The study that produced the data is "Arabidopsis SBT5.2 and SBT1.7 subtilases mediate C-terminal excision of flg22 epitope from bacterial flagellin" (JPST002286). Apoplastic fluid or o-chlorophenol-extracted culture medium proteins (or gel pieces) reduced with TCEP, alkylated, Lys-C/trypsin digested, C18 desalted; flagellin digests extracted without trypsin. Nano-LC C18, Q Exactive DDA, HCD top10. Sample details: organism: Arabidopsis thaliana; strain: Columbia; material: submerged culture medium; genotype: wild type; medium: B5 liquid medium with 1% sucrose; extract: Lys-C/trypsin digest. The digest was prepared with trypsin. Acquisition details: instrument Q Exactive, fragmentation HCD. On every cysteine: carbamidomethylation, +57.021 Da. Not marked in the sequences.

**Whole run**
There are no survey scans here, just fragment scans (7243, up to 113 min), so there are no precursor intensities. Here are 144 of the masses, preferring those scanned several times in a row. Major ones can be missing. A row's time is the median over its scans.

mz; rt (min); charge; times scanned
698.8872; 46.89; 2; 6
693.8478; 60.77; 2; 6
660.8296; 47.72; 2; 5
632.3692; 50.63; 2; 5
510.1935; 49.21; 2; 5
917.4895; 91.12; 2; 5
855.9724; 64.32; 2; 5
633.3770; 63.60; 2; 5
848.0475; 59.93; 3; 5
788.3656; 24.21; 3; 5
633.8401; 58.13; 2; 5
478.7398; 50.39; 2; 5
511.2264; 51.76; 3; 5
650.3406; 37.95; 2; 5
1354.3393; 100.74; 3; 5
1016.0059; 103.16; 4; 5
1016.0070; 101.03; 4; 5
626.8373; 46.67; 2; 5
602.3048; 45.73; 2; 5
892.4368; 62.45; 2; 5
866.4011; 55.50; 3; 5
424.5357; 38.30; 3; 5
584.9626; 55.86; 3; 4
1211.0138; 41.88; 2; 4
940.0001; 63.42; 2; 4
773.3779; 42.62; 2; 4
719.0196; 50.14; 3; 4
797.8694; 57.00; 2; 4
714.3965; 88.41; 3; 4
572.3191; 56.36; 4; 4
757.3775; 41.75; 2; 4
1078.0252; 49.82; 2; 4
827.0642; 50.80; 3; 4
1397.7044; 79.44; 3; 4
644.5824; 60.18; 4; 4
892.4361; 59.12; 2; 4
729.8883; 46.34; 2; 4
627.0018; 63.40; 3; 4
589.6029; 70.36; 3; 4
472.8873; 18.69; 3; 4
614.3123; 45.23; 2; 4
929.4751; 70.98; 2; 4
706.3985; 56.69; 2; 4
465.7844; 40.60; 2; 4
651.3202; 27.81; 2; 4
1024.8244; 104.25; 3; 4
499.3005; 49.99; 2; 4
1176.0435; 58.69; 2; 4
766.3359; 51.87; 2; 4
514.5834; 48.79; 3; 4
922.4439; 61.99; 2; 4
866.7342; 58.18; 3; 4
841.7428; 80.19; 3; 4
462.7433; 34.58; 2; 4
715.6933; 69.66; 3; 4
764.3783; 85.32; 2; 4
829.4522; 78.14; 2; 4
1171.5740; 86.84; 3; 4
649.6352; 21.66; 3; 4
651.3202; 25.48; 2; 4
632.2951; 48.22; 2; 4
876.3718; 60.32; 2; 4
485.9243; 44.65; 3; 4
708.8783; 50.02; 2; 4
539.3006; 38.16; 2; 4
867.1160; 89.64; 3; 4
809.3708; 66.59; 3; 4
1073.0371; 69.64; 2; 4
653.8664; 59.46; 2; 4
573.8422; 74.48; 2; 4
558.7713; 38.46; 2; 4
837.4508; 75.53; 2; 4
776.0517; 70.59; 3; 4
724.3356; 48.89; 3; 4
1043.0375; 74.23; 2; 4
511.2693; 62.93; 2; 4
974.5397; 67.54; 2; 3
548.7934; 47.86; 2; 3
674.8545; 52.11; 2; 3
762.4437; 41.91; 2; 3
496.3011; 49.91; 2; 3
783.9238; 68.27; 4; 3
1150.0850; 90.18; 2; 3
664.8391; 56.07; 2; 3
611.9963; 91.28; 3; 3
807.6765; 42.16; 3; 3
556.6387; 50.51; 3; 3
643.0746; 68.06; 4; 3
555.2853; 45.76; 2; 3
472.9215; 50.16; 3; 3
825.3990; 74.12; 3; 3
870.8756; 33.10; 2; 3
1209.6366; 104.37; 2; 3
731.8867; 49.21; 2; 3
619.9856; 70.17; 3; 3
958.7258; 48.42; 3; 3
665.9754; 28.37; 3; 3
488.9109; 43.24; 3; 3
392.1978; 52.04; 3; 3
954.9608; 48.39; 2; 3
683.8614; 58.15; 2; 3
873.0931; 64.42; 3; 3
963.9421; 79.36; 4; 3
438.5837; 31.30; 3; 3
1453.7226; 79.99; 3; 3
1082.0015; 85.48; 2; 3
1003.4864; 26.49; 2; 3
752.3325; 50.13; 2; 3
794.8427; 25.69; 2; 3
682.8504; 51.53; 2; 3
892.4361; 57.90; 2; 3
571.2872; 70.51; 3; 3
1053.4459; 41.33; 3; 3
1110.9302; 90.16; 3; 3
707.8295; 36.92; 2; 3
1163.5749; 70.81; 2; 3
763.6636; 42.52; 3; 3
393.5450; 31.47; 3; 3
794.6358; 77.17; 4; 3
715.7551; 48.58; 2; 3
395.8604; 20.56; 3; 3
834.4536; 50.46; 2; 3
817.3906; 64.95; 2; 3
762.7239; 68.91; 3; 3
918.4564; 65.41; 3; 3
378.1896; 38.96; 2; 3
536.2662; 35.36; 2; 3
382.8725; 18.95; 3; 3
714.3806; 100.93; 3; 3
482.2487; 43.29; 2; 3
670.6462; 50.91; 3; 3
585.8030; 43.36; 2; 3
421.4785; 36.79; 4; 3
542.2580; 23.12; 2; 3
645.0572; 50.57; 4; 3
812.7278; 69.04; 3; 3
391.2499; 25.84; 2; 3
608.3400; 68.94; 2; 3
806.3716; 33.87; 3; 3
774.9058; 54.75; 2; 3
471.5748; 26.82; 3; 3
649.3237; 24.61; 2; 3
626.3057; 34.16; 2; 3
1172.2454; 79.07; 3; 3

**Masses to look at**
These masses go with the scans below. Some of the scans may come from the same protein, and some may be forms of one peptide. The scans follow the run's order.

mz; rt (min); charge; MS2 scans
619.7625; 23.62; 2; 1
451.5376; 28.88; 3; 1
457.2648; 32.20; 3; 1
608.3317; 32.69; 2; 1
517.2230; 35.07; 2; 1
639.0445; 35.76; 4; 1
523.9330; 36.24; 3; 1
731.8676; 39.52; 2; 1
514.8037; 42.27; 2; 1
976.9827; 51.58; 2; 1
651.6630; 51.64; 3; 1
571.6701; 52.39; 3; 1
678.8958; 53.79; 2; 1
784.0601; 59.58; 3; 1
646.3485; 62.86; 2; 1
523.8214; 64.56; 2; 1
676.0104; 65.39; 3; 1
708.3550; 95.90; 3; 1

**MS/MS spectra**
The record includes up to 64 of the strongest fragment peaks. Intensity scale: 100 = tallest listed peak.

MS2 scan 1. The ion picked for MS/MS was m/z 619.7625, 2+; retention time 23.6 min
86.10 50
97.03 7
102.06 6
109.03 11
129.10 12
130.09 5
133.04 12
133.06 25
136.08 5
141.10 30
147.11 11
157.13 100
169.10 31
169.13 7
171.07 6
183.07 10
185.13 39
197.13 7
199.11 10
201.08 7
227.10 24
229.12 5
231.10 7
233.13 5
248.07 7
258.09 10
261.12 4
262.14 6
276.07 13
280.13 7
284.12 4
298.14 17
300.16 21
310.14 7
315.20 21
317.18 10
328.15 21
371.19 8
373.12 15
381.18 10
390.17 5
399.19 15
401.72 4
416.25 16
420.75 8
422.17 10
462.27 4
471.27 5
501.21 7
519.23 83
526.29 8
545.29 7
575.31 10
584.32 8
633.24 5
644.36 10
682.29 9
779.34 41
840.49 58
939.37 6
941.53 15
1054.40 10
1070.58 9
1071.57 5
Peptide call: AIDCPYPCDK
Est. probability: 0.99
Alternatives: none
Labelled peaks:
86.10 50 Imm-L/I
97.03 7 n/a
102.06 6 n/a
109.03 11 n/a
129.10 12 y1-H2O
130.09 5 y1-NH3
133.04 12 Imm-C(cam)
133.06 25 n/a
136.08 5 Imm-Y
141.10 30 n/a
147.11 11 y1
157.13 100 a2
169.10 31 n/a
169.13 7 n/a
171.07 6 n/a
183.07 10 n/a
185.13 39 b2
197.13 7 n/a
199.11 10 n/a
201.08 7 n/a
227.10 24 n/a
229.12 5 internal ID
231.10 7 n/a
233.13 5 internal PY-CO
248.07 7 internal DC-CO
258.09 10 internal CP
261.12 4 internal PY
262.14 6 y2
276.07 13 internal DC
280.13 7 n/a
284.12 4 n/a
298.14 17 n/a
300.16 21 b3
310.14 7 n/a
315.20 21 n/a
317.18 10 n/a
328.15 21 n/a
371.19 8 n/a
373.12 15 internal DCP
381.18 10 n/a
390.17 5 y6^2
399.19 15 n/a
401.72 4 n/a
416.25 16 n/a
420.75 8 n/a
422.17 10 y3
462.27 4 n/a
471.27 5 n/a
501.21 7 y4-H2O
519.23 83 y4
526.29 8 n/a
545.29 7 n/a
575.31 10 n/a
584.32 8 n/a
633.24 5 internal PYPCD
644.36 10 n/a
682.29 9 y5
779.34 41 y6
840.49 58 n/a
939.37 6 y7
941.53 15 n/a
1054.40 10 y8
1070.58 9 n/a
1071.57 5 n/a
Probable co-eluting peptide: APETPVVETPAK, 2+, precursor 619.83. Ions: b2 169.10, b3 298.14, y3 315.20, b4 399.19, y4 416.25, y5 545.29, y6 644.36, y8 840.49, y9 941.53, y10 1070.58

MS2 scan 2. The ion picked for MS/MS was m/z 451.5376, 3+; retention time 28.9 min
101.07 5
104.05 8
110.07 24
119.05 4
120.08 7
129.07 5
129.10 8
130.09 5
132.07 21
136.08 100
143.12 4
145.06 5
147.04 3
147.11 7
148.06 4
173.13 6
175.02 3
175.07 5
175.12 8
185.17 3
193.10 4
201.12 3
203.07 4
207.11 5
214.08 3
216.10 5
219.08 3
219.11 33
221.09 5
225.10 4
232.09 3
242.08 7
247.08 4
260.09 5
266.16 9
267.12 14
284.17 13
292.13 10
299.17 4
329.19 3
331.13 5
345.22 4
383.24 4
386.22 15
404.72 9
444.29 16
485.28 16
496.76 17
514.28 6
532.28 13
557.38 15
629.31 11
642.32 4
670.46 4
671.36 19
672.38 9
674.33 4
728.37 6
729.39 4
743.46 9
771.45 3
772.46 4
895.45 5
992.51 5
Peptide call: YMDSGAVDMVHK
Est. probability: 0.99
Alternatives: none
Labelled peaks:
101.07 5 n/a
104.05 8 Imm-M
110.07 24 Imm-H
119.05 4 n/a
120.08 7 n/a
129.07 5 n/a
129.10 8 y1-H2O
130.09 5 y1-NH3
132.07 21 n/a
136.08 100 Imm-Y
143.12 4 n/a
145.06 5 n/a
147.04 3 n/a
147.11 7 y1
148.06 4 n/a
173.13 6 n/a
175.02 3 n/a
175.07 5 n/a
175.12 8 n/a
185.17 3 n/a
193.10 4 n/a
201.12 3 n/a
203.07 4 n/a
207.11 5 n/a
214.08 3 n/a
216.10 5 internal SGA
219.08 3 n/a
219.11 33 n/a
221.09 5 n/a
225.10 4 n/a
232.09 3 n/a
242.08 7 internal DSG-H2O
247.08 4 n/a
260.09 5 internal DSG
266.16 9 y2-H2O
267.12 14 a2
284.17 13 y2
292.13 10 n/a
299.17 4 n/a
329.19 3 n/a
331.13 5 internal DSGA
345.22 4 n/a
383.24 4 y3
386.22 15 n/a
404.72 9 n/a
444.29 16 n/a
485.28 16 n/a
496.76 17 n/a
514.28 6 y4
532.28 13 n/a
557.38 15 n/a
629.31 11 y5
642.32 4 n/a
670.46 4 n/a
671.36 19 n/a
672.38 9 n/a
674.33 4 n/a
728.37 6 y6
729.39 4 n/a
743.46 9 n/a
771.45 3 n/a
772.46 4 n/a
895.45 5 n/a
992.51 5 n/a
Probable co-eluting peptide: AGYAPSHWVGPGR, 3+, precursor 452.23. Ions: b2 129.07, y1 175.12, b3 292.13, y3 329.19, y4 386.22, y5 485.28, y6 671.36, y8 895.45, y9 992.51

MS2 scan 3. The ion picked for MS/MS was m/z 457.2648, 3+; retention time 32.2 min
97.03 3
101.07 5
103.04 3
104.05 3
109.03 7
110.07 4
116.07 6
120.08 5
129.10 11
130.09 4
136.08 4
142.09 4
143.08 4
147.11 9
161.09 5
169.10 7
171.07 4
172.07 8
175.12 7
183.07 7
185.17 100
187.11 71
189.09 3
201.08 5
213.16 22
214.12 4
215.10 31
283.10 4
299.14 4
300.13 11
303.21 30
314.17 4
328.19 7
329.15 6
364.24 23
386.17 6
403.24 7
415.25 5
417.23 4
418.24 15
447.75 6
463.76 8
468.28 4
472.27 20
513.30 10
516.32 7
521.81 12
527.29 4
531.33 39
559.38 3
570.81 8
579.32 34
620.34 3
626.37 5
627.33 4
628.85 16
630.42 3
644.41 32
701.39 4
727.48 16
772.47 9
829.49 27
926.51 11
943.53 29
Peptide call: IVDVNGQILDRK
Est. probability: 0.99
Alternatives: none
Labelled peaks:
97.03 3 n/a
101.07 5 Imm-Q
103.04 3 n/a
104.05 3 n/a
109.03 7 n/a
110.07 4 n/a
116.07 6 n/a
120.08 5 n/a
129.10 11 y1-H2O
130.09 4 y1-NH3
136.08 4 n/a
142.09 4 n/a
143.08 4 n/a
147.11 9 y1
161.09 5 n/a
169.10 7 n/a
171.07 4 n/a
172.07 8 internal NG
175.12 7 n/a
183.07 7 n/a
185.17 100 a2
187.11 71 internal VD-CO
189.09 3 n/a
201.08 5 n/a
213.16 22 b2
214.12 4 internal VN
215.10 31 internal VD
283.10 4 n/a
299.14 4 n/a
300.13 11 internal NGQ
303.21 30 y2
314.17 4 internal VDV
328.19 7 b3
329.15 6 internal DVN
364.24 23 n/a
386.17 6 internal DVNG
403.24 7 n/a
415.25 5 y7^2
417.23 4 n/a
418.24 15 y3
447.75 6 n/a
463.76 8 y8-NH3^2
468.28 4 n/a
472.27 20 y8^2
513.30 10 n/a
516.32 7 n/a
521.81 12 y9^2
527.29 4 n/a
531.33 39 y4
559.38 3 n/a
570.81 8 y10-NH3^2
579.32 34 y10^2
620.34 3 y11-NH3^2
626.37 5 n/a
627.33 4 n/a
628.85 16 y11^2
630.42 3 n/a
644.41 32 y5
701.39 4 n/a
727.48 16 n/a
772.47 9 y6
829.49 27 y7
926.51 11 y8-NH3
943.53 29 y8

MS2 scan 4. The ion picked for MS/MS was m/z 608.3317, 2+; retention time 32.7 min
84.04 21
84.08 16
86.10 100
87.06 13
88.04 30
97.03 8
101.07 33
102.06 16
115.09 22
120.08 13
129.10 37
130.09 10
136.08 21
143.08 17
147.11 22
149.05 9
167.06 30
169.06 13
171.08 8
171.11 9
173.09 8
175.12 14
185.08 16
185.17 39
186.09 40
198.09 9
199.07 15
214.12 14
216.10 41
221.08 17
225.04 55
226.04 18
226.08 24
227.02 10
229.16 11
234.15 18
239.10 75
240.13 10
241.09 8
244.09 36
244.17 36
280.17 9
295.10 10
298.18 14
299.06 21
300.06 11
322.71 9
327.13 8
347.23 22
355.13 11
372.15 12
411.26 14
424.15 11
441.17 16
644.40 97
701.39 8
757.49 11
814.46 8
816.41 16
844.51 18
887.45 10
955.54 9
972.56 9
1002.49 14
Peptide call: NEQSIPTVLSK
Est. probability: 0.99
Alternatives: none
Labelled peaks:
84.04 21 Imm-E-H2O
84.08 16 Imm-K-NH3
86.10 100 Imm-L/I
87.06 13 a1
88.04 30 n/a
97.03 8 n/a
101.07 33 Imm-Q
102.06 16 Imm-E
115.09 22 n/a
120.08 13 n/a
129.10 37 y1-H2O
130.09 10 y1-NH3
136.08 21 n/a
143.08 17 n/a
147.11 22 y1
149.05 9 n/a
167.06 30 n/a
169.06 13 n/a
171.08 8 n/a
171.11 9 n/a
173.09 8 n/a
175.12 14 n/a
185.08 16 n/a
185.17 39 n/a
186.09 40 n/a
198.09 9 n/a
199.07 15 n/a
214.12 14 n/a
216.10 41 a2
221.08 17 n/a
225.04 55 n/a
226.04 18 n/a
226.08 24 b2-H2O
227.02 10 n/a
229.16 11 n/a
234.15 18 y2
239.10 75 n/a
240.13 10 n/a
241.09 8 n/a
244.09 36 b2
244.17 36 n/a
280.17 9 internal SIP-H2O
295.10 10 n/a
298.18 14 internal SIP
299.06 21 n/a
300.06 11 n/a
322.71 9 y6^2
327.13 8 n/a
347.23 22 y3
355.13 11 b3-NH3
372.15 12 b3
411.26 14 internal IPTV
424.15 11 n/a
441.17 16 b4-H2O
644.40 97 y6
701.39 8 n/a
757.49 11 y7
814.46 8 n/a
816.41 16 n/a
844.51 18 y8
887.45 10 n/a
955.54 9 y9-NH3
972.56 9 y9
1002.49 14 n/a

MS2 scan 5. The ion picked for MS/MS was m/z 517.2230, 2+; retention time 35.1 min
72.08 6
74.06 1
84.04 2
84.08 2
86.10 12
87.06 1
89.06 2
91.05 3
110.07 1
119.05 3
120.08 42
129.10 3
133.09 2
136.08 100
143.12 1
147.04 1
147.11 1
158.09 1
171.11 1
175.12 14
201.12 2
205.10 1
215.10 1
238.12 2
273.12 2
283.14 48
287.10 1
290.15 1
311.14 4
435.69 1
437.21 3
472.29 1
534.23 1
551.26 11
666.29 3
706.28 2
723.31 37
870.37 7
Peptide call: YFGDNFDR
Est. probability: 0.99
Alternatives: none
Labelled peaks:
72.08 6 n/a
74.06 1 n/a
84.04 2 n/a
84.08 2 n/a
86.10 12 n/a
87.06 1 Imm-N
89.06 2 n/a
91.05 3 n/a
110.07 1 n/a
119.05 3 n/a
120.08 42 Imm-F
129.10 3 n/a
133.09 2 n/a
136.08 100 Imm-Y
143.12 1 n/a
147.04 1 n/a
147.11 1 n/a
158.09 1 y1-NH3
171.11 1 n/a
175.12 14 y1
201.12 2 n/a
205.10 1 internal FG
215.10 1 n/a
238.12 2 n/a
273.12 2 y2-NH3
283.14 48 a2
287.10 1 internal GDN
290.15 1 y2
311.14 4 b2
435.69 1 y7^2
437.21 3 y3
472.29 1 n/a
534.23 1 y4-NH3
551.26 11 y4
666.29 3 y5
706.28 2 y6-NH3
723.31 37 y6
870.37 7 y7

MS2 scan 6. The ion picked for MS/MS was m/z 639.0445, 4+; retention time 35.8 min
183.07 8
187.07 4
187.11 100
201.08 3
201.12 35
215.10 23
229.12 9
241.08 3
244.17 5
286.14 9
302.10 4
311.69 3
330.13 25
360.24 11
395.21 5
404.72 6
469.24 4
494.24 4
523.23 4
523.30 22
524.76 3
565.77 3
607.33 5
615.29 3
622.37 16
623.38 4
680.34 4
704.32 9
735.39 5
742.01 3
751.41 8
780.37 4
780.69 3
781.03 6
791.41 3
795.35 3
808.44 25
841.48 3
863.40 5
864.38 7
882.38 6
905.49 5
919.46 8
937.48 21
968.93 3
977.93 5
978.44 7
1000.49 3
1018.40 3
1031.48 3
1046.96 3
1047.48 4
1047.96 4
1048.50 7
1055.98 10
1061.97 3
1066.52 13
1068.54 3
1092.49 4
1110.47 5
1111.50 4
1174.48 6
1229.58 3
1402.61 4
Peptide call: DVDIGVNDHGTNSYEEGEVYGRK
Est. probability: 0.99
Alternatives: none
Labelled peaks:
183.07 8 n/a
187.07 4 internal EG
187.11 100 a2
201.08 3 n/a
201.12 35 internal DI-CO
215.10 23 b2
229.12 9 internal DI
241.08 3 n/a
244.17 5 n/a
286.14 9 internal DIG
302.10 4 n/a
311.69 3 y5^2
330.13 25 b3
360.24 11 y3
395.21 5 n/a
404.72 6 y7^2
469.24 4 y8^2
494.24 4 n/a
523.23 4 n/a
523.30 22 y4
524.76 3 y9-H2O^2
565.77 3 n/a
607.33 5 n/a
615.29 3 y10^2
622.37 16 y5
623.38 4 n/a
680.34 4 n/a
704.32 9 y19^3
735.39 5 n/a
742.01 3 y20^3
751.41 8 y6
780.37 4 n/a
780.69 3 n/a
781.03 6 n/a
791.41 3 y7-NH3
795.35 3 n/a
808.44 25 y7
841.48 3 n/a
863.40 5 y15^2
864.38 7 b16-H2O^2
882.38 6 n/a
905.49 5 n/a
919.46 8 y8-H2O
937.48 21 y8
968.93 3 y17-H2O^2
977.93 5 y17^2
978.44 7 n/a
1000.49 3 n/a
1018.40 3 n/a
1031.48 3 n/a
1046.96 3 y19-H2O^2
1047.48 4 y19-NH3^2
1047.96 4 n/a
1048.50 7 y9-H2O
1055.98 10 y19^2
1061.97 3 n/a
1066.52 13 y9
1068.54 3 n/a
1092.49 4 n/a
1110.47 5 n/a
1111.50 4 n/a
1174.48 6 n/a
1229.58 3 y10
1402.61 4 n/a

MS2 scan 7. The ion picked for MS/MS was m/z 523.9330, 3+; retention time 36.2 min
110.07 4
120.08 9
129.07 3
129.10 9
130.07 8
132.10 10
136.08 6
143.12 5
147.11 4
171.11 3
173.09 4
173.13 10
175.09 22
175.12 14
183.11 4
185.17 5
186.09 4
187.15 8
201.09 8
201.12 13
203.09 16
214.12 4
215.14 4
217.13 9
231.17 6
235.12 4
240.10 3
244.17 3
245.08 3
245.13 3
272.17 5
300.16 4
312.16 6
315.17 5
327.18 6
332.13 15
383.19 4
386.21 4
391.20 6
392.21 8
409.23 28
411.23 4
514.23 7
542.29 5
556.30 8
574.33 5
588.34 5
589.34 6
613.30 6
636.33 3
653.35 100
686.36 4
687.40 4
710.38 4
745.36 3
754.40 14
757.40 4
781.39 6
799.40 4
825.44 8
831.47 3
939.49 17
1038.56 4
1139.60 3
Peptide call: MAEVTVNATPFPHR
Est. probability: 0.99
Alternatives: none
Labelled peaks:
110.07 4 Imm-H
120.08 9 Imm-F
129.07 3 n/a
129.10 9 n/a
130.07 8 n/a
132.10 10 n/a
136.08 6 n/a
143.12 5 n/a
147.11 4 n/a
171.11 3 n/a
173.09 4 internal AT
173.13 10 internal VT-CO
175.09 22 a2
175.12 14 y1
183.11 4 internal VT-H2O
185.17 5 n/a
186.09 4 internal NA
187.15 8 n/a
201.09 8 internal AE
201.12 13 internal VT
203.09 16 b2
214.12 4 internal VN
215.14 4 n/a
217.13 9 internal PF-CO
231.17 6 n/a
235.12 4 internal PH
240.10 3 n/a
244.17 3 n/a
245.08 3 n/a
245.13 3 internal PF
272.17 5 n/a
300.16 4 internal AEV
312.16 6 n/a
315.17 5 internal TVN
327.18 6 y5^2
332.13 15 b3
383.19 4 n/a
386.21 4 internal TVNA
391.20 6 n/a
392.21 8 y3-NH3
409.23 28 y3
411.23 4 n/a
514.23 7 b5-H2O
542.29 5 n/a
556.30 8 y4
574.33 5 n/a
588.34 5 n/a
589.34 6 n/a
613.30 6 b6-H2O
636.33 3 y5-NH3
653.35 100 y5
686.36 4 n/a
687.40 4 n/a
710.38 4 n/a
745.36 3 b7
754.40 14 y6
757.40 4 n/a
781.39 6 n/a
799.40 4 n/a
825.44 8 y7
831.47 3 n/a
939.49 17 y8
1038.56 4 y9
1139.60 3 y10

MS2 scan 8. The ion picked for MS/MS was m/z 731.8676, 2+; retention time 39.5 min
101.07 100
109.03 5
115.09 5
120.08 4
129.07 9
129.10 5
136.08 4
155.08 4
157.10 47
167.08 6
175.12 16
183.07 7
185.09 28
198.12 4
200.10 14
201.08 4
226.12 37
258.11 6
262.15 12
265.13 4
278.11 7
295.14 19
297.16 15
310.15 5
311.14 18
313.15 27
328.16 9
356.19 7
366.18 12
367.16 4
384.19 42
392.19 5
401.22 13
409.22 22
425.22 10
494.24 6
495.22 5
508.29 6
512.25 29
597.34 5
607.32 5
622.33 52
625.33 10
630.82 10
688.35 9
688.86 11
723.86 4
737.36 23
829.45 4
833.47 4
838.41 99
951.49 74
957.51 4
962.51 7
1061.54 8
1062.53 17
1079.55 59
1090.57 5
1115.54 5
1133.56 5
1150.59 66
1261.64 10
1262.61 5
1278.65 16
Peptide call: SPQAQITDNVFSR
Est. probability: 0.99
Alternatives: none
Labelled peaks:
101.07 100 Imm-Q
109.03 5 n/a
115.09 5 n/a
120.08 4 Imm-F
129.07 9 n/a
129.10 5 n/a
136.08 4 n/a
155.08 4 n/a
157.10 47 a2
167.08 6 b2-H2O
175.12 16 y1
183.07 7 n/a
185.09 28 b2
198.12 4 internal PQ-CO
200.10 14 internal QA
201.08 4 n/a
226.12 37 internal PQ
258.11 6 n/a
262.15 12 y2
265.13 4 n/a
278.11 7 n/a
295.14 19 b3-H2O
297.16 15 internal PQA
310.15 5 n/a
311.14 18 n/a
313.15 27 b3
328.16 9 internal QAQ
356.19 7 a4
366.18 12 b4-H2O
367.16 4 b4-NH3
384.19 42 b4
392.19 5 y3-NH3
401.22 13 n/a
409.22 22 y3
425.22 10 internal PQAQ
494.24 6 b5-H2O
495.22 5 b5-NH3
508.29 6 y4
512.25 29 b5
597.34 5 a6
607.32 5 b6-H2O
622.33 52 y5
625.33 10 b6
630.82 10 y11-H2O^2
688.35 9 y12^2
688.86 11 y12^2 13C
723.86 4 n/a
737.36 23 y6
829.45 4 n/a
833.47 4 n/a
838.41 99 y7
951.49 74 y8
957.51 4 n/a
962.51 7 n/a
1061.54 8 y9-H2O
1062.53 17 y9-NH3
1079.55 59 y9
1090.57 5 n/a
1115.54 5 n/a
1133.56 5 y10-NH3
1150.59 66 y10
1261.64 10 n/a
1262.61 5 n/a
1278.65 16 y11

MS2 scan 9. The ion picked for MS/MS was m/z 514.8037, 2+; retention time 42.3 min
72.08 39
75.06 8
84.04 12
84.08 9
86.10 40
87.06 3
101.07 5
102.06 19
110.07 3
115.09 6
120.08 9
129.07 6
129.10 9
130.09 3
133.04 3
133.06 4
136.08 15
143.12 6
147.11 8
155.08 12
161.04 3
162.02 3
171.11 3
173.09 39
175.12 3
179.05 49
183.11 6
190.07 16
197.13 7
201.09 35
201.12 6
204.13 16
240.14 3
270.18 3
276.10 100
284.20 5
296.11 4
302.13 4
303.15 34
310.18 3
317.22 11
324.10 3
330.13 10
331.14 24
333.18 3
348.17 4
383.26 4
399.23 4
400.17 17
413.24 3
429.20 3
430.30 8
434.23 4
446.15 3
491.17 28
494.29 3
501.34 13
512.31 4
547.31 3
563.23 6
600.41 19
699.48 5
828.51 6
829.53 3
Peptide call: AEEVVALLGK
Est. probability: 0.99
Alternatives: none
Labelled peaks:
72.08 39 Imm-V
75.06 8 n/a
84.04 12 Imm-E-H2O
84.08 9 Imm-K-NH3
86.10 40 Imm-L/I
87.06 3 n/a
101.07 5 n/a
102.06 19 Imm-E
110.07 3 n/a
115.09 6 n/a
120.08 9 n/a
129.07 6 n/a
129.10 9 y1-H2O
130.09 3 y1-NH3
133.04 3 n/a
133.06 4 n/a
136.08 15 n/a
143.12 6 n/a
147.11 8 y1
155.08 12 n/a
161.04 3 n/a
162.02 3 n/a
171.11 3 n/a
173.09 39 a2
175.12 3 n/a
179.05 49 n/a
183.11 6 n/a
190.07 16 n/a
197.13 7 n/a
201.09 35 b2
201.12 6 n/a
204.13 16 y2
240.14 3 n/a
270.18 3 internal VVA
276.10 100 n/a
284.20 5 internal VAL
296.11 4 n/a
302.13 4 a3
303.15 34 n/a
310.18 3 n/a
317.22 11 y3
324.10 3 n/a
330.13 10 b3
331.14 24 n/a
333.18 3 n/a
348.17 4 n/a
383.26 4 n/a
399.23 4 internal EVVA
400.17 17 n/a
413.24 3 n/a
429.20 3 b4
430.30 8 y4
434.23 4 n/a
446.15 3 n/a
491.17 28 n/a
494.29 3 n/a
501.34 13 y5
512.31 4 n/a
547.31 3 n/a
563.23 6 n/a
600.41 19 y6
699.48 5 y7
828.51 6 n/a
829.53 3 n/a

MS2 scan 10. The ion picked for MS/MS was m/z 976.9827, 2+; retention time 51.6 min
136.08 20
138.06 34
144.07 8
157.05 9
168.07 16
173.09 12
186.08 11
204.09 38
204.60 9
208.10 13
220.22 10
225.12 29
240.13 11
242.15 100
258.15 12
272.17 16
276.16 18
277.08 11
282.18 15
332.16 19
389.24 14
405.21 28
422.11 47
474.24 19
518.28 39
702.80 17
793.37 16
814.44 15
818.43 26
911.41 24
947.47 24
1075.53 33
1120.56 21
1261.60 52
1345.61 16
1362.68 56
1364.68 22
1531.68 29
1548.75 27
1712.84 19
Peptide call: IQYSVTWQENSVEIEK
Est. probability: 0.99
Alternatives: none
Labelled peaks:
136.08 20 Imm-Y
138.06 34 n/a
144.07 8 n/a
157.05 9 n/a
168.07 16 n/a
173.09 12 n/a
186.08 11 n/a
204.09 38 n/a
204.60 9 n/a
208.10 13 n/a
220.22 10 n/a
225.12 29 b2-NH3
240.13 11 n/a
242.15 100 b2
258.15 12 y2-H2O
272.17 16 n/a
276.16 18 y2
277.08 11 n/a
282.18 15 n/a
332.16 19 n/a
389.24 14 y3
405.21 28 b3
422.11 47 n/a
474.24 19 y8^2
518.28 39 y4
702.80 17 n/a
793.37 16 n/a
814.44 15 n/a
818.43 26 y7
911.41 24 n/a
947.47 24 y8
1075.53 33 y9
1120.56 21 n/a
1261.60 52 y10
1345.61 16 y11-NH3
1362.68 56 y11
1364.68 22 n/a
1531.68 29 n/a
1548.75 27 y13
1712.84 19 n/a

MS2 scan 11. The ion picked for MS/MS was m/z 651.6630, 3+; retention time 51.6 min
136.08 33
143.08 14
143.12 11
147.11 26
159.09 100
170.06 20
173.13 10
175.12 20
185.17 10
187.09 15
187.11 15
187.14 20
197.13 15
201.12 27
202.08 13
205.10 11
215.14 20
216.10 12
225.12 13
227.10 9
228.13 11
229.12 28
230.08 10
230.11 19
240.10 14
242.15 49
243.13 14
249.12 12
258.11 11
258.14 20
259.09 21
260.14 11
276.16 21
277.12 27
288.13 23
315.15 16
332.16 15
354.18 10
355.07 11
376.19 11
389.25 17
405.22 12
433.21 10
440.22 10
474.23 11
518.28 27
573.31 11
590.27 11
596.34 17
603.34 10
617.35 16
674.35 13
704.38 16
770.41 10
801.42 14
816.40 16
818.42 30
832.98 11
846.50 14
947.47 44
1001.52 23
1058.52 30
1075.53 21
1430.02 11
Same neutral mass as scan 10, in a different charge state and at about the same time. Shared peaks include that scan's b3, y2, y3, y4, y7, y8, y8^2 and y9.
Peptide call: IQYSVTWQENSVEIEK
Est. probability: 0.90
Alternatives: none
Labelled peaks:
136.08 33 Imm-Y
143.08 14 n/a
143.12 11 n/a
147.11 26 y1
159.09 100 Imm-W
170.06 20 n/a
173.13 10 internal VT-CO
175.12 20 n/a
185.17 10 n/a
187.09 15 n/a
187.11 15 internal SV
187.14 20 n/a
197.13 15 n/a
201.12 27 internal VT
202.08 13 internal NS
205.10 11 n/a
215.14 20 internal EI-CO
216.10 12 n/a
225.12 13 b2-NH3
227.10 9 n/a
228.13 11 n/a
229.12 28 internal VE
230.08 10 n/a
230.11 19 internal QE-CO
240.10 14 internal QE-H2O
242.15 49 b2
243.13 14 internal EI
249.12 12 n/a
258.11 11 internal QE
258.14 20 y2-H2O
259.09 21 n/a
260.14 11 internal TW-CO
276.16 21 y2
277.12 27 n/a
288.13 23 internal TW
315.15 16 internal WQ
332.16 15 n/a
354.18 10 n/a
355.07 11 n/a
376.19 11 n/a
389.25 17 y3
405.22 12 b3
433.21 10 n/a
440.22 10 n/a
474.23 11 y8^2
518.28 27 y4
573.31 11 b5-H2O
590.27 11 n/a
596.34 17 n/a
603.34 10 n/a
617.35 16 y5
674.35 13 b6-H2O
704.38 16 y6
770.41 10 n/a
801.42 14 n/a
816.40 16 n/a
818.42 30 y7
832.98 11 n/a
846.50 14 n/a
947.47 44 y8
1001.52 23 n/a
1058.52 30 n/a
1075.53 21 y9
1430.02 11 n/a

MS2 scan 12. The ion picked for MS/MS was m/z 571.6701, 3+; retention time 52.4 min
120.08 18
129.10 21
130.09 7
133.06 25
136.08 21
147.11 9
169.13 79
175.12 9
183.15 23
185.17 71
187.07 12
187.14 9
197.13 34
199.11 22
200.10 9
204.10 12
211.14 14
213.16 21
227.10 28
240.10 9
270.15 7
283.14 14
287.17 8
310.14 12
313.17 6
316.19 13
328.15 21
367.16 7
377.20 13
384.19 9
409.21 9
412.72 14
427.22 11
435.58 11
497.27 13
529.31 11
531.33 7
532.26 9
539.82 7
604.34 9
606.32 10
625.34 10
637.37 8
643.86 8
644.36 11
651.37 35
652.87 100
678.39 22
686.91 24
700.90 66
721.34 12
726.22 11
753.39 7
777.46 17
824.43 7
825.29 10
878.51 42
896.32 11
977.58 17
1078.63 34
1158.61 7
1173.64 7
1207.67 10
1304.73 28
Peptide call: LVPVPETVTVFRVEK
Est. probability: 0.99
Alternatives: none
Labelled peaks:
120.08 18 Imm-F
129.10 21 y1-H2O
130.09 7 y1-NH3
133.06 25 n/a
136.08 21 n/a
147.11 9 y1
169.13 79 n/a
175.12 9 n/a
183.15 23 n/a
185.17 71 a2
187.07 12 n/a
187.14 9 n/a
197.13 34 n/a
199.11 22 n/a
200.10 9 n/a
204.10 12 n/a
211.14 14 n/a
213.16 21 b2
227.10 28 n/a
240.10 9 n/a
270.15 7 n/a
283.14 14 n/a
287.17 8 n/a
310.14 12 internal PET-H2O
313.17 6 n/a
316.19 13 n/a
328.15 21 internal PET
367.16 7 n/a
377.20 13 n/a
384.19 9 n/a
409.21 9 n/a
412.72 14 n/a
427.22 11 internal VPET
435.58 11 n/a
497.27 13 n/a
529.31 11 n/a
531.33 7 y4
532.26 9 n/a
539.82 7 y9^2
604.34 9 y10^2
606.32 10 n/a
625.34 10 n/a
637.37 8 n/a
643.86 8 y11-H2O^2
644.36 11 y11-H2O^2 13C
651.37 35 n/a
652.87 100 y11^2
678.39 22 y5
686.91 24 n/a
700.90 66 n/a
721.34 12 n/a
726.22 11 n/a
753.39 7 n/a
777.46 17 y6
824.43 7 n/a
825.29 10 n/a
878.51 42 y7
896.32 11 n/a
977.58 17 y8
1078.63 34 y9
1158.61 7 n/a
1173.64 7 n/a
1207.67 10 y10
1304.73 28 y11

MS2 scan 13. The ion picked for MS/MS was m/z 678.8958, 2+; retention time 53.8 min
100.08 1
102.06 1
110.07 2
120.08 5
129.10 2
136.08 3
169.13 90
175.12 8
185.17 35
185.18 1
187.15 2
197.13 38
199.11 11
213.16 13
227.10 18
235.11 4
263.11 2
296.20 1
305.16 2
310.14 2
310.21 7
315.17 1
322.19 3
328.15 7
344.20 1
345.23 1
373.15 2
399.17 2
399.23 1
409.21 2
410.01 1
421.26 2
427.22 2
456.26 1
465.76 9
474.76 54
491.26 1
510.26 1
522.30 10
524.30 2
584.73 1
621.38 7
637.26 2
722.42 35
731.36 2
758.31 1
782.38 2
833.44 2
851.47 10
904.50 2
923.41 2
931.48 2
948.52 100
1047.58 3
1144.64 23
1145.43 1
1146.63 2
Against scan 12, this peptide measures about 356.21 Da lighter. Shared peaks include scan 12's b2. Moved by the same mass: that scan's y4 to 175.12 (y1 here), y5 to 322.19 (y2 here), y6 to 421.26 (y3 here), y7 to 522.30 (y4 here), y8 to 621.38 (y5 here).
Peptide call: LVPVPETVTVFR
Est. probability: 0.99
Alternatives: none
Labelled peaks:
100.08 1 n/a
102.06 1 Imm-E
110.07 2 n/a
120.08 5 Imm-F
129.10 2 n/a
136.08 3 n/a
169.13 90 internal VP-CO
175.12 8 y1
185.17 35 a2
185.18 1 n/a
187.15 2 n/a
197.13 38 internal VP
199.11 11 internal PE-CO
213.16 13 b2
227.10 18 internal PE
235.11 4 n/a
263.11 2 n/a
296.20 1 internal VPV
305.16 2 y2-NH3
310.14 2 internal PET-H2O
310.21 7 b3
315.17 1 n/a
322.19 3 y2
328.15 7 internal PET
344.20 1 n/a
345.23 1 n/a
373.15 2 n/a
399.17 2 n/a
399.23 1 n/a
409.21 2 n/a
410.01 1 n/a
421.26 2 y3
427.22 2 internal VPET
456.26 1 n/a
465.76 9 y8-H2O^2
474.76 54 y8^2
491.26 1 n/a
510.26 1 n/a
522.30 10 y4
524.30 2 y9^2
584.73 1 n/a
621.38 7 y5
637.26 2 n/a
722.42 35 y6
731.36 2 n/a
758.31 1 n/a
782.38 2 n/a
833.44 2 n/a
851.47 10 y7
904.50 2 n/a
923.41 2 n/a
931.48 2 y8-NH3
948.52 100 y8
1047.58 3 y9
1144.64 23 y10
1145.43 1 n/a
1146.63 2 n/a

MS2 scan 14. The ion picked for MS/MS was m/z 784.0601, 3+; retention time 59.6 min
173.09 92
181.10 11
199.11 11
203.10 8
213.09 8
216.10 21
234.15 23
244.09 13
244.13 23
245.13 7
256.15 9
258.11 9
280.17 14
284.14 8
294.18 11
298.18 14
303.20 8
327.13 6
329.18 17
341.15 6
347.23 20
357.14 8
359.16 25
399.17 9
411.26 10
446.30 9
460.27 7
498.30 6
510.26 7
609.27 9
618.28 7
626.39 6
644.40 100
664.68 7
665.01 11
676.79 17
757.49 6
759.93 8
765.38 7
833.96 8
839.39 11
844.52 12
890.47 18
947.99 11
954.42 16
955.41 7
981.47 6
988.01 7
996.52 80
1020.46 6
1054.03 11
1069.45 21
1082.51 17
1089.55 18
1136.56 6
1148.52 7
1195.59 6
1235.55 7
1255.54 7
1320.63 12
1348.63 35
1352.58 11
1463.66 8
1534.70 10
Compared with scan 4, this peptide measures about 1134.51 Da heavier. Recurring here: that scan's y2, y3, y6, y7 and y8.
Peptide call: TAADPDNFFRNEQSIPTVLSK
Est. probability: 0.99
Alternatives: none
Labelled peaks:
173.09 92 b2
181.10 11 internal PT-H2O
199.11 11 internal PT
203.10 8 n/a
213.09 8 internal DP
216.10 21 internal QS
234.15 23 y2
244.09 13 internal NE
244.13 23 b3
245.13 7 n/a
256.15 9 n/a
258.11 9 internal EQ
280.17 14 internal SIP-H2O
284.14 8 n/a
294.18 11 n/a
298.18 14 internal SIP
303.20 8 n/a
327.13 6 internal PDN
329.18 17 internal QSI
341.15 6 b4-H2O
347.23 20 y3
357.14 8 n/a
359.16 25 b4
399.17 9 n/a
411.26 10 internal IPTV
446.30 9 y4
460.27 7 n/a
498.30 6 internal PTVLS
510.26 7 n/a
609.27 9 n/a
618.28 7 n/a
626.39 6 y6-H2O
644.40 100 y6
664.68 7 n/a
665.01 11 n/a
676.79 17 n/a
757.49 6 y7
759.93 8 y13^2
765.38 7 n/a
833.96 8 n/a
839.39 11 n/a
844.52 12 y8
890.47 18 y15^2
947.99 11 y16^2
954.42 16 n/a
955.41 7 n/a
981.47 6 n/a
988.01 7 y17-NH3^2
996.52 80 y17^2
1020.46 6 n/a
1054.03 11 y18^2
1069.45 21 n/a
1082.51 17 n/a
1089.55 18 y19^2
1136.56 6 n/a
1148.52 7 n/a
1195.59 6 n/a
1235.55 7 n/a
1255.54 7 n/a
1320.63 12 n/a
1348.63 35 n/a
1352.58 11 n/a
1463.66 8 n/a
1534.70 10 n/a

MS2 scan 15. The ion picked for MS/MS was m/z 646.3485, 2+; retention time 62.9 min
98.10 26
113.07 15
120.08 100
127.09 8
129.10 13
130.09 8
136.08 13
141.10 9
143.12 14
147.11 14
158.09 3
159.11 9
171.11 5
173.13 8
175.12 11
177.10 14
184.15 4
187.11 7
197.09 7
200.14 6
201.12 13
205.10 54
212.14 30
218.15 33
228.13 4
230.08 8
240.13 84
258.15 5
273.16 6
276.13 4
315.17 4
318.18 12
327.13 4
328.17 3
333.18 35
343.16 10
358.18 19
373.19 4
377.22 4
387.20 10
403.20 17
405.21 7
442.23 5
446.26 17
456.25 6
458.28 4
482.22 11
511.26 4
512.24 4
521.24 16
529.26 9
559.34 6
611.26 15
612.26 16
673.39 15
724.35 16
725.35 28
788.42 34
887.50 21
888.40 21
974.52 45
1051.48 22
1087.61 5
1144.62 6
Peptide call: FGLSVDNLIDAK
Est. probability: 0.99
Alternatives: none
Labelled peaks:
98.10 26 n/a
113.07 15 n/a
120.08 100 Imm-F
127.09 8 n/a
129.10 13 y1-H2O
130.09 8 y1-NH3
136.08 13 n/a
141.10 9 n/a
143.12 14 internal GL-CO
147.11 14 y1
158.09 3 n/a
159.11 9 internal SV-CO
171.11 5 internal GL
173.13 8 n/a
175.12 11 n/a
177.10 14 a2
184.15 4 n/a
187.11 7 internal SV
197.09 7 n/a
200.14 6 y2-H2O
201.12 13 y2-NH3
205.10 54 b2
212.14 30 n/a
218.15 33 y2
228.13 4 internal NL
230.08 8 internal DN
240.13 84 internal GLS-H2O
258.15 5 internal GLS
273.16 6 n/a
276.13 4 n/a
315.17 4 y3-H2O
318.18 12 b3
327.13 4 n/a
328.17 3 n/a
333.18 35 y3
343.16 10 internal DNL
358.18 19 n/a
373.19 4 n/a
377.22 4 a4
387.20 10 b4-H2O
403.20 17 n/a
405.21 7 b4
442.23 5 internal VDNL
446.26 17 y4
456.25 6 internal DNLI
458.28 4 n/a
482.22 11 n/a
511.26 4 n/a
512.24 4 n/a
521.24 16 n/a
529.26 9 n/a
559.34 6 y5
611.26 15 n/a
612.26 16 n/a
673.39 15 y6
724.35 16 n/a
725.35 28 n/a
788.42 34 y7
887.50 21 n/a
888.40 21 n/a
974.52 45 y9
1051.48 22 n/a
1087.61 5 y10
1144.62 6 y11

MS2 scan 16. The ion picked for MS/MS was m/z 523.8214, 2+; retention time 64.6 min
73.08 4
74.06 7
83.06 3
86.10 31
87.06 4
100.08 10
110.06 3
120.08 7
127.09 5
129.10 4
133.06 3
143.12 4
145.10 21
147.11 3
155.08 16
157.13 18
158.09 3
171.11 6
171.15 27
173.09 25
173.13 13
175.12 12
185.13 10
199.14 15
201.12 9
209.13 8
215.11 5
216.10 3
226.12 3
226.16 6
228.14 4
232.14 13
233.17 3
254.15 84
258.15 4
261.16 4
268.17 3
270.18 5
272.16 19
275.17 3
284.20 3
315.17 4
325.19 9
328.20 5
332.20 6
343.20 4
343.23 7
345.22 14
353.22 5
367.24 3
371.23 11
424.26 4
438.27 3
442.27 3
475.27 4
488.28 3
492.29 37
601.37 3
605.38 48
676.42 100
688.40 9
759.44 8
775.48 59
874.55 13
Peptide call: ATVVALFLGR
Est. probability: 0.99
Alternatives: none
Labelled peaks:
73.08 4 n/a
74.06 7 Imm-T
83.06 3 n/a
86.10 31 Imm-L/I
87.06 4 n/a
100.08 10 n/a
110.06 3 n/a
120.08 7 Imm-F
127.09 5 n/a
129.10 4 n/a
133.06 3 n/a
143.12 4 internal VA-CO
145.10 21 a2
147.11 3 n/a
155.08 16 b2-H2O
157.13 18 n/a
158.09 3 y1-NH3
171.11 6 internal VA
171.15 27 internal VV-CO
173.09 25 b2
173.13 13 internal TV-CO
175.12 12 y1
185.13 10 n/a
199.14 15 internal VV
201.12 9 internal TV
209.13 8 n/a
215.11 5 y2-NH3
216.10 3 n/a
226.12 3 n/a
226.16 6 n/a
228.14 4 n/a
232.14 13 y2
233.17 3 internal LF-CO
254.15 84 b3-H2O
258.15 4 n/a
261.16 4 internal LF
268.17 3 n/a
270.18 5 internal VVA
272.16 19 b3
275.17 3 n/a
284.20 3 internal VAL
315.17 4 n/a
325.19 9 n/a
328.20 5 y3-NH3
332.20 6 internal ALF
343.20 4 n/a
343.23 7 a4
345.22 14 y3
353.22 5 b4-H2O
367.24 3 n/a
371.23 11 b4
424.26 4 b5-H2O
438.27 3 n/a
442.27 3 b5
475.27 4 y4-NH3
488.28 3 n/a
492.29 37 y4
601.37 3 n/a
605.38 48 y5
676.42 100 y6
688.40 9 n/a
759.44 8 n/a
775.48 59 y7
874.55 13 y8
Probable co-eluting peptide: ALTVNTNVASLNVQK, 3+, precursor 524.63. Ions: y1 147.11, b2 185.13, y2 275.17, y4 488.28, y5 601.37, y6 688.40, y7 759.44

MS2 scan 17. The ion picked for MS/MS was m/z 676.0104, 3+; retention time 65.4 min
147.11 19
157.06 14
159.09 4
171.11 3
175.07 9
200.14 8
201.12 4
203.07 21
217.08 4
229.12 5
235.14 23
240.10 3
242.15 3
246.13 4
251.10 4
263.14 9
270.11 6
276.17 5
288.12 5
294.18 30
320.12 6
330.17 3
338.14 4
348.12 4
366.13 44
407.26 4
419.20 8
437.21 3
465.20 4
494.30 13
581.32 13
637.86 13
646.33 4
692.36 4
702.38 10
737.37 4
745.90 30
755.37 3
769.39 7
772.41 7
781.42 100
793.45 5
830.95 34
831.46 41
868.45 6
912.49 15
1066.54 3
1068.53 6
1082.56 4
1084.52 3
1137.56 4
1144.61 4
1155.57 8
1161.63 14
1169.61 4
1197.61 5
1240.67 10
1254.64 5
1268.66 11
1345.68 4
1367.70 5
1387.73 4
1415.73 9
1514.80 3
Peptide call: SDYVASEIPRDGIESLFK
Est. probability: 0.99
Alternatives: none
Labelled peaks:
147.11 19 y1
157.06 14 n/a
159.09 4 n/a
171.11 3 internal VA
175.07 9 a2
200.14 8 n/a
201.12 4 internal SL
203.07 21 b2
217.08 4 internal SE
229.12 5 n/a
235.14 23 internal YV-CO
240.10 3 n/a
242.15 3 n/a
246.13 4 n/a
251.10 4 n/a
263.14 9 internal YV
270.11 6 internal ASE-H2O
276.17 5 y2-H2O
288.12 5 internal ASE
294.18 30 y2
320.12 6 n/a
330.17 3 internal SEI
338.14 4 a3
348.12 4 b3-H2O
366.13 44 b3
407.26 4 y3
419.20 8 n/a
437.21 3 a4
465.20 4 b4
494.30 13 y4
581.32 13 y10^2
637.86 13 y11^2
646.33 4 n/a
692.36 4 n/a
702.38 10 y12^2
737.37 4 n/a
745.90 30 y13^2
755.37 3 n/a
769.39 7 n/a
772.41 7 y14-H2O^2
781.42 100 y14^2
793.45 5 y7
830.95 34 y15^2
831.46 41 y15^2 13C
868.45 6 n/a
912.49 15 y16^2
1066.54 3 n/a
1068.53 6 n/a
1082.56 4 n/a
1084.52 3 n/a
1137.56 4 n/a
1144.61 4 y10-NH3
1155.57 8 n/a
1161.63 14 y10
1169.61 4 n/a
1197.61 5 n/a
1240.67 10 n/a
1254.64 5 n/a
1268.66 11 n/a
1345.68 4 n/a
1367.70 5 n/a
1387.73 4 n/a
1415.73 9 n/a
1514.80 3 n/a

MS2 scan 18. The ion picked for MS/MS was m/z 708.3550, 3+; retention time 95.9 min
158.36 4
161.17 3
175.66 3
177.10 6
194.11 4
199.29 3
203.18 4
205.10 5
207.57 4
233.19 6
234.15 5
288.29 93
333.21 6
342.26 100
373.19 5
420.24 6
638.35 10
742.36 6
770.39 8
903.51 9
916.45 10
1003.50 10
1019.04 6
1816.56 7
Peptide call: GFLNQANVLYSFMTGFVSK
Est. probability: 0.90
Alternatives: none
Labelled peaks:
158.36 4 n/a
161.17 3 n/a
175.66 3 n/a
177.10 6 a2
194.11 4 n/a
199.29 3 n/a
203.18 4 n/a
205.10 5 b2
207.57 4 n/a
233.19 6 n/a
234.15 5 y2
288.29 93 n/a
333.21 6 y3
342.26 100 n/a
373.19 5 n/a
420.24 6 n/a
638.35 10 y6
742.36 6 n/a
770.39 8 n/a
903.51 9 n/a
916.45 10 y8
1003.50 10 y9
1019.04 6 n/a
1816.56 7 n/a

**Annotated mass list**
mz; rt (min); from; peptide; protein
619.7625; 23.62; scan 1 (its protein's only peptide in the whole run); AIDCPYPCDK; PAE3 (rests on one peptide)
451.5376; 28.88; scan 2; YMDSGAVDMVHK; At4g20840 (or a close relative)
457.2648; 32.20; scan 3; IVDVNGQILDRK; At4g20840
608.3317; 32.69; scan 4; NEQSIPTVLSK; At4g20840
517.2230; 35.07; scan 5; YFGDNFDR; At4g20840
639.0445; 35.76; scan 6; DVDIGVNDHGTNSYEEGEVYGRK; At4g20840
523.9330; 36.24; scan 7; MAEVTVNATPFPHR; At4g20840
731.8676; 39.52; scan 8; SPQAQITDNVFSR; At4g20840
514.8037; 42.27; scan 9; AEEVVALLGK; At4g20840
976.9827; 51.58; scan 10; IQYSVTWQENSVEIEK; At4g20840
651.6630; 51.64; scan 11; IQYSVTWQENSVEIEK; At4g20840
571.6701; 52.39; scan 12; LVPVPETVTVFRVEK; At4g20840
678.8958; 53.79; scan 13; LVPVPETVTVFR; At4g20840
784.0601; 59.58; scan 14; TAADPDNFFRNEQSIPTVLSK; At4g20840
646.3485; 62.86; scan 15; FGLSVDNLIDAK; At4g20840
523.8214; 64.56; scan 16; ATVVALFLGR; At4g20840
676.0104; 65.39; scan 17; SDYVASEIPRDGIESLFK; At4g20840
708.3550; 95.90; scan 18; GFLNQANVLYSFMTGFVSK; At4g20840

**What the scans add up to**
- Scans 2, 3, 4, 5, 6, 7, 8, 9, 10, 11, 12, 13, 14, 15, 16, 17 and 18: 16 peptides of Berberine bridge enzyme-like 21 (At4g20840, Q9SVG3, Arabidopsis thaliana). These scans cover residues 48-60, 202-225, 253-279, 310-329, 382-399, 418-431, 437-471, 482-512 and 518-538 of its 539 residues. 1 of the peptides could also come from a close relative.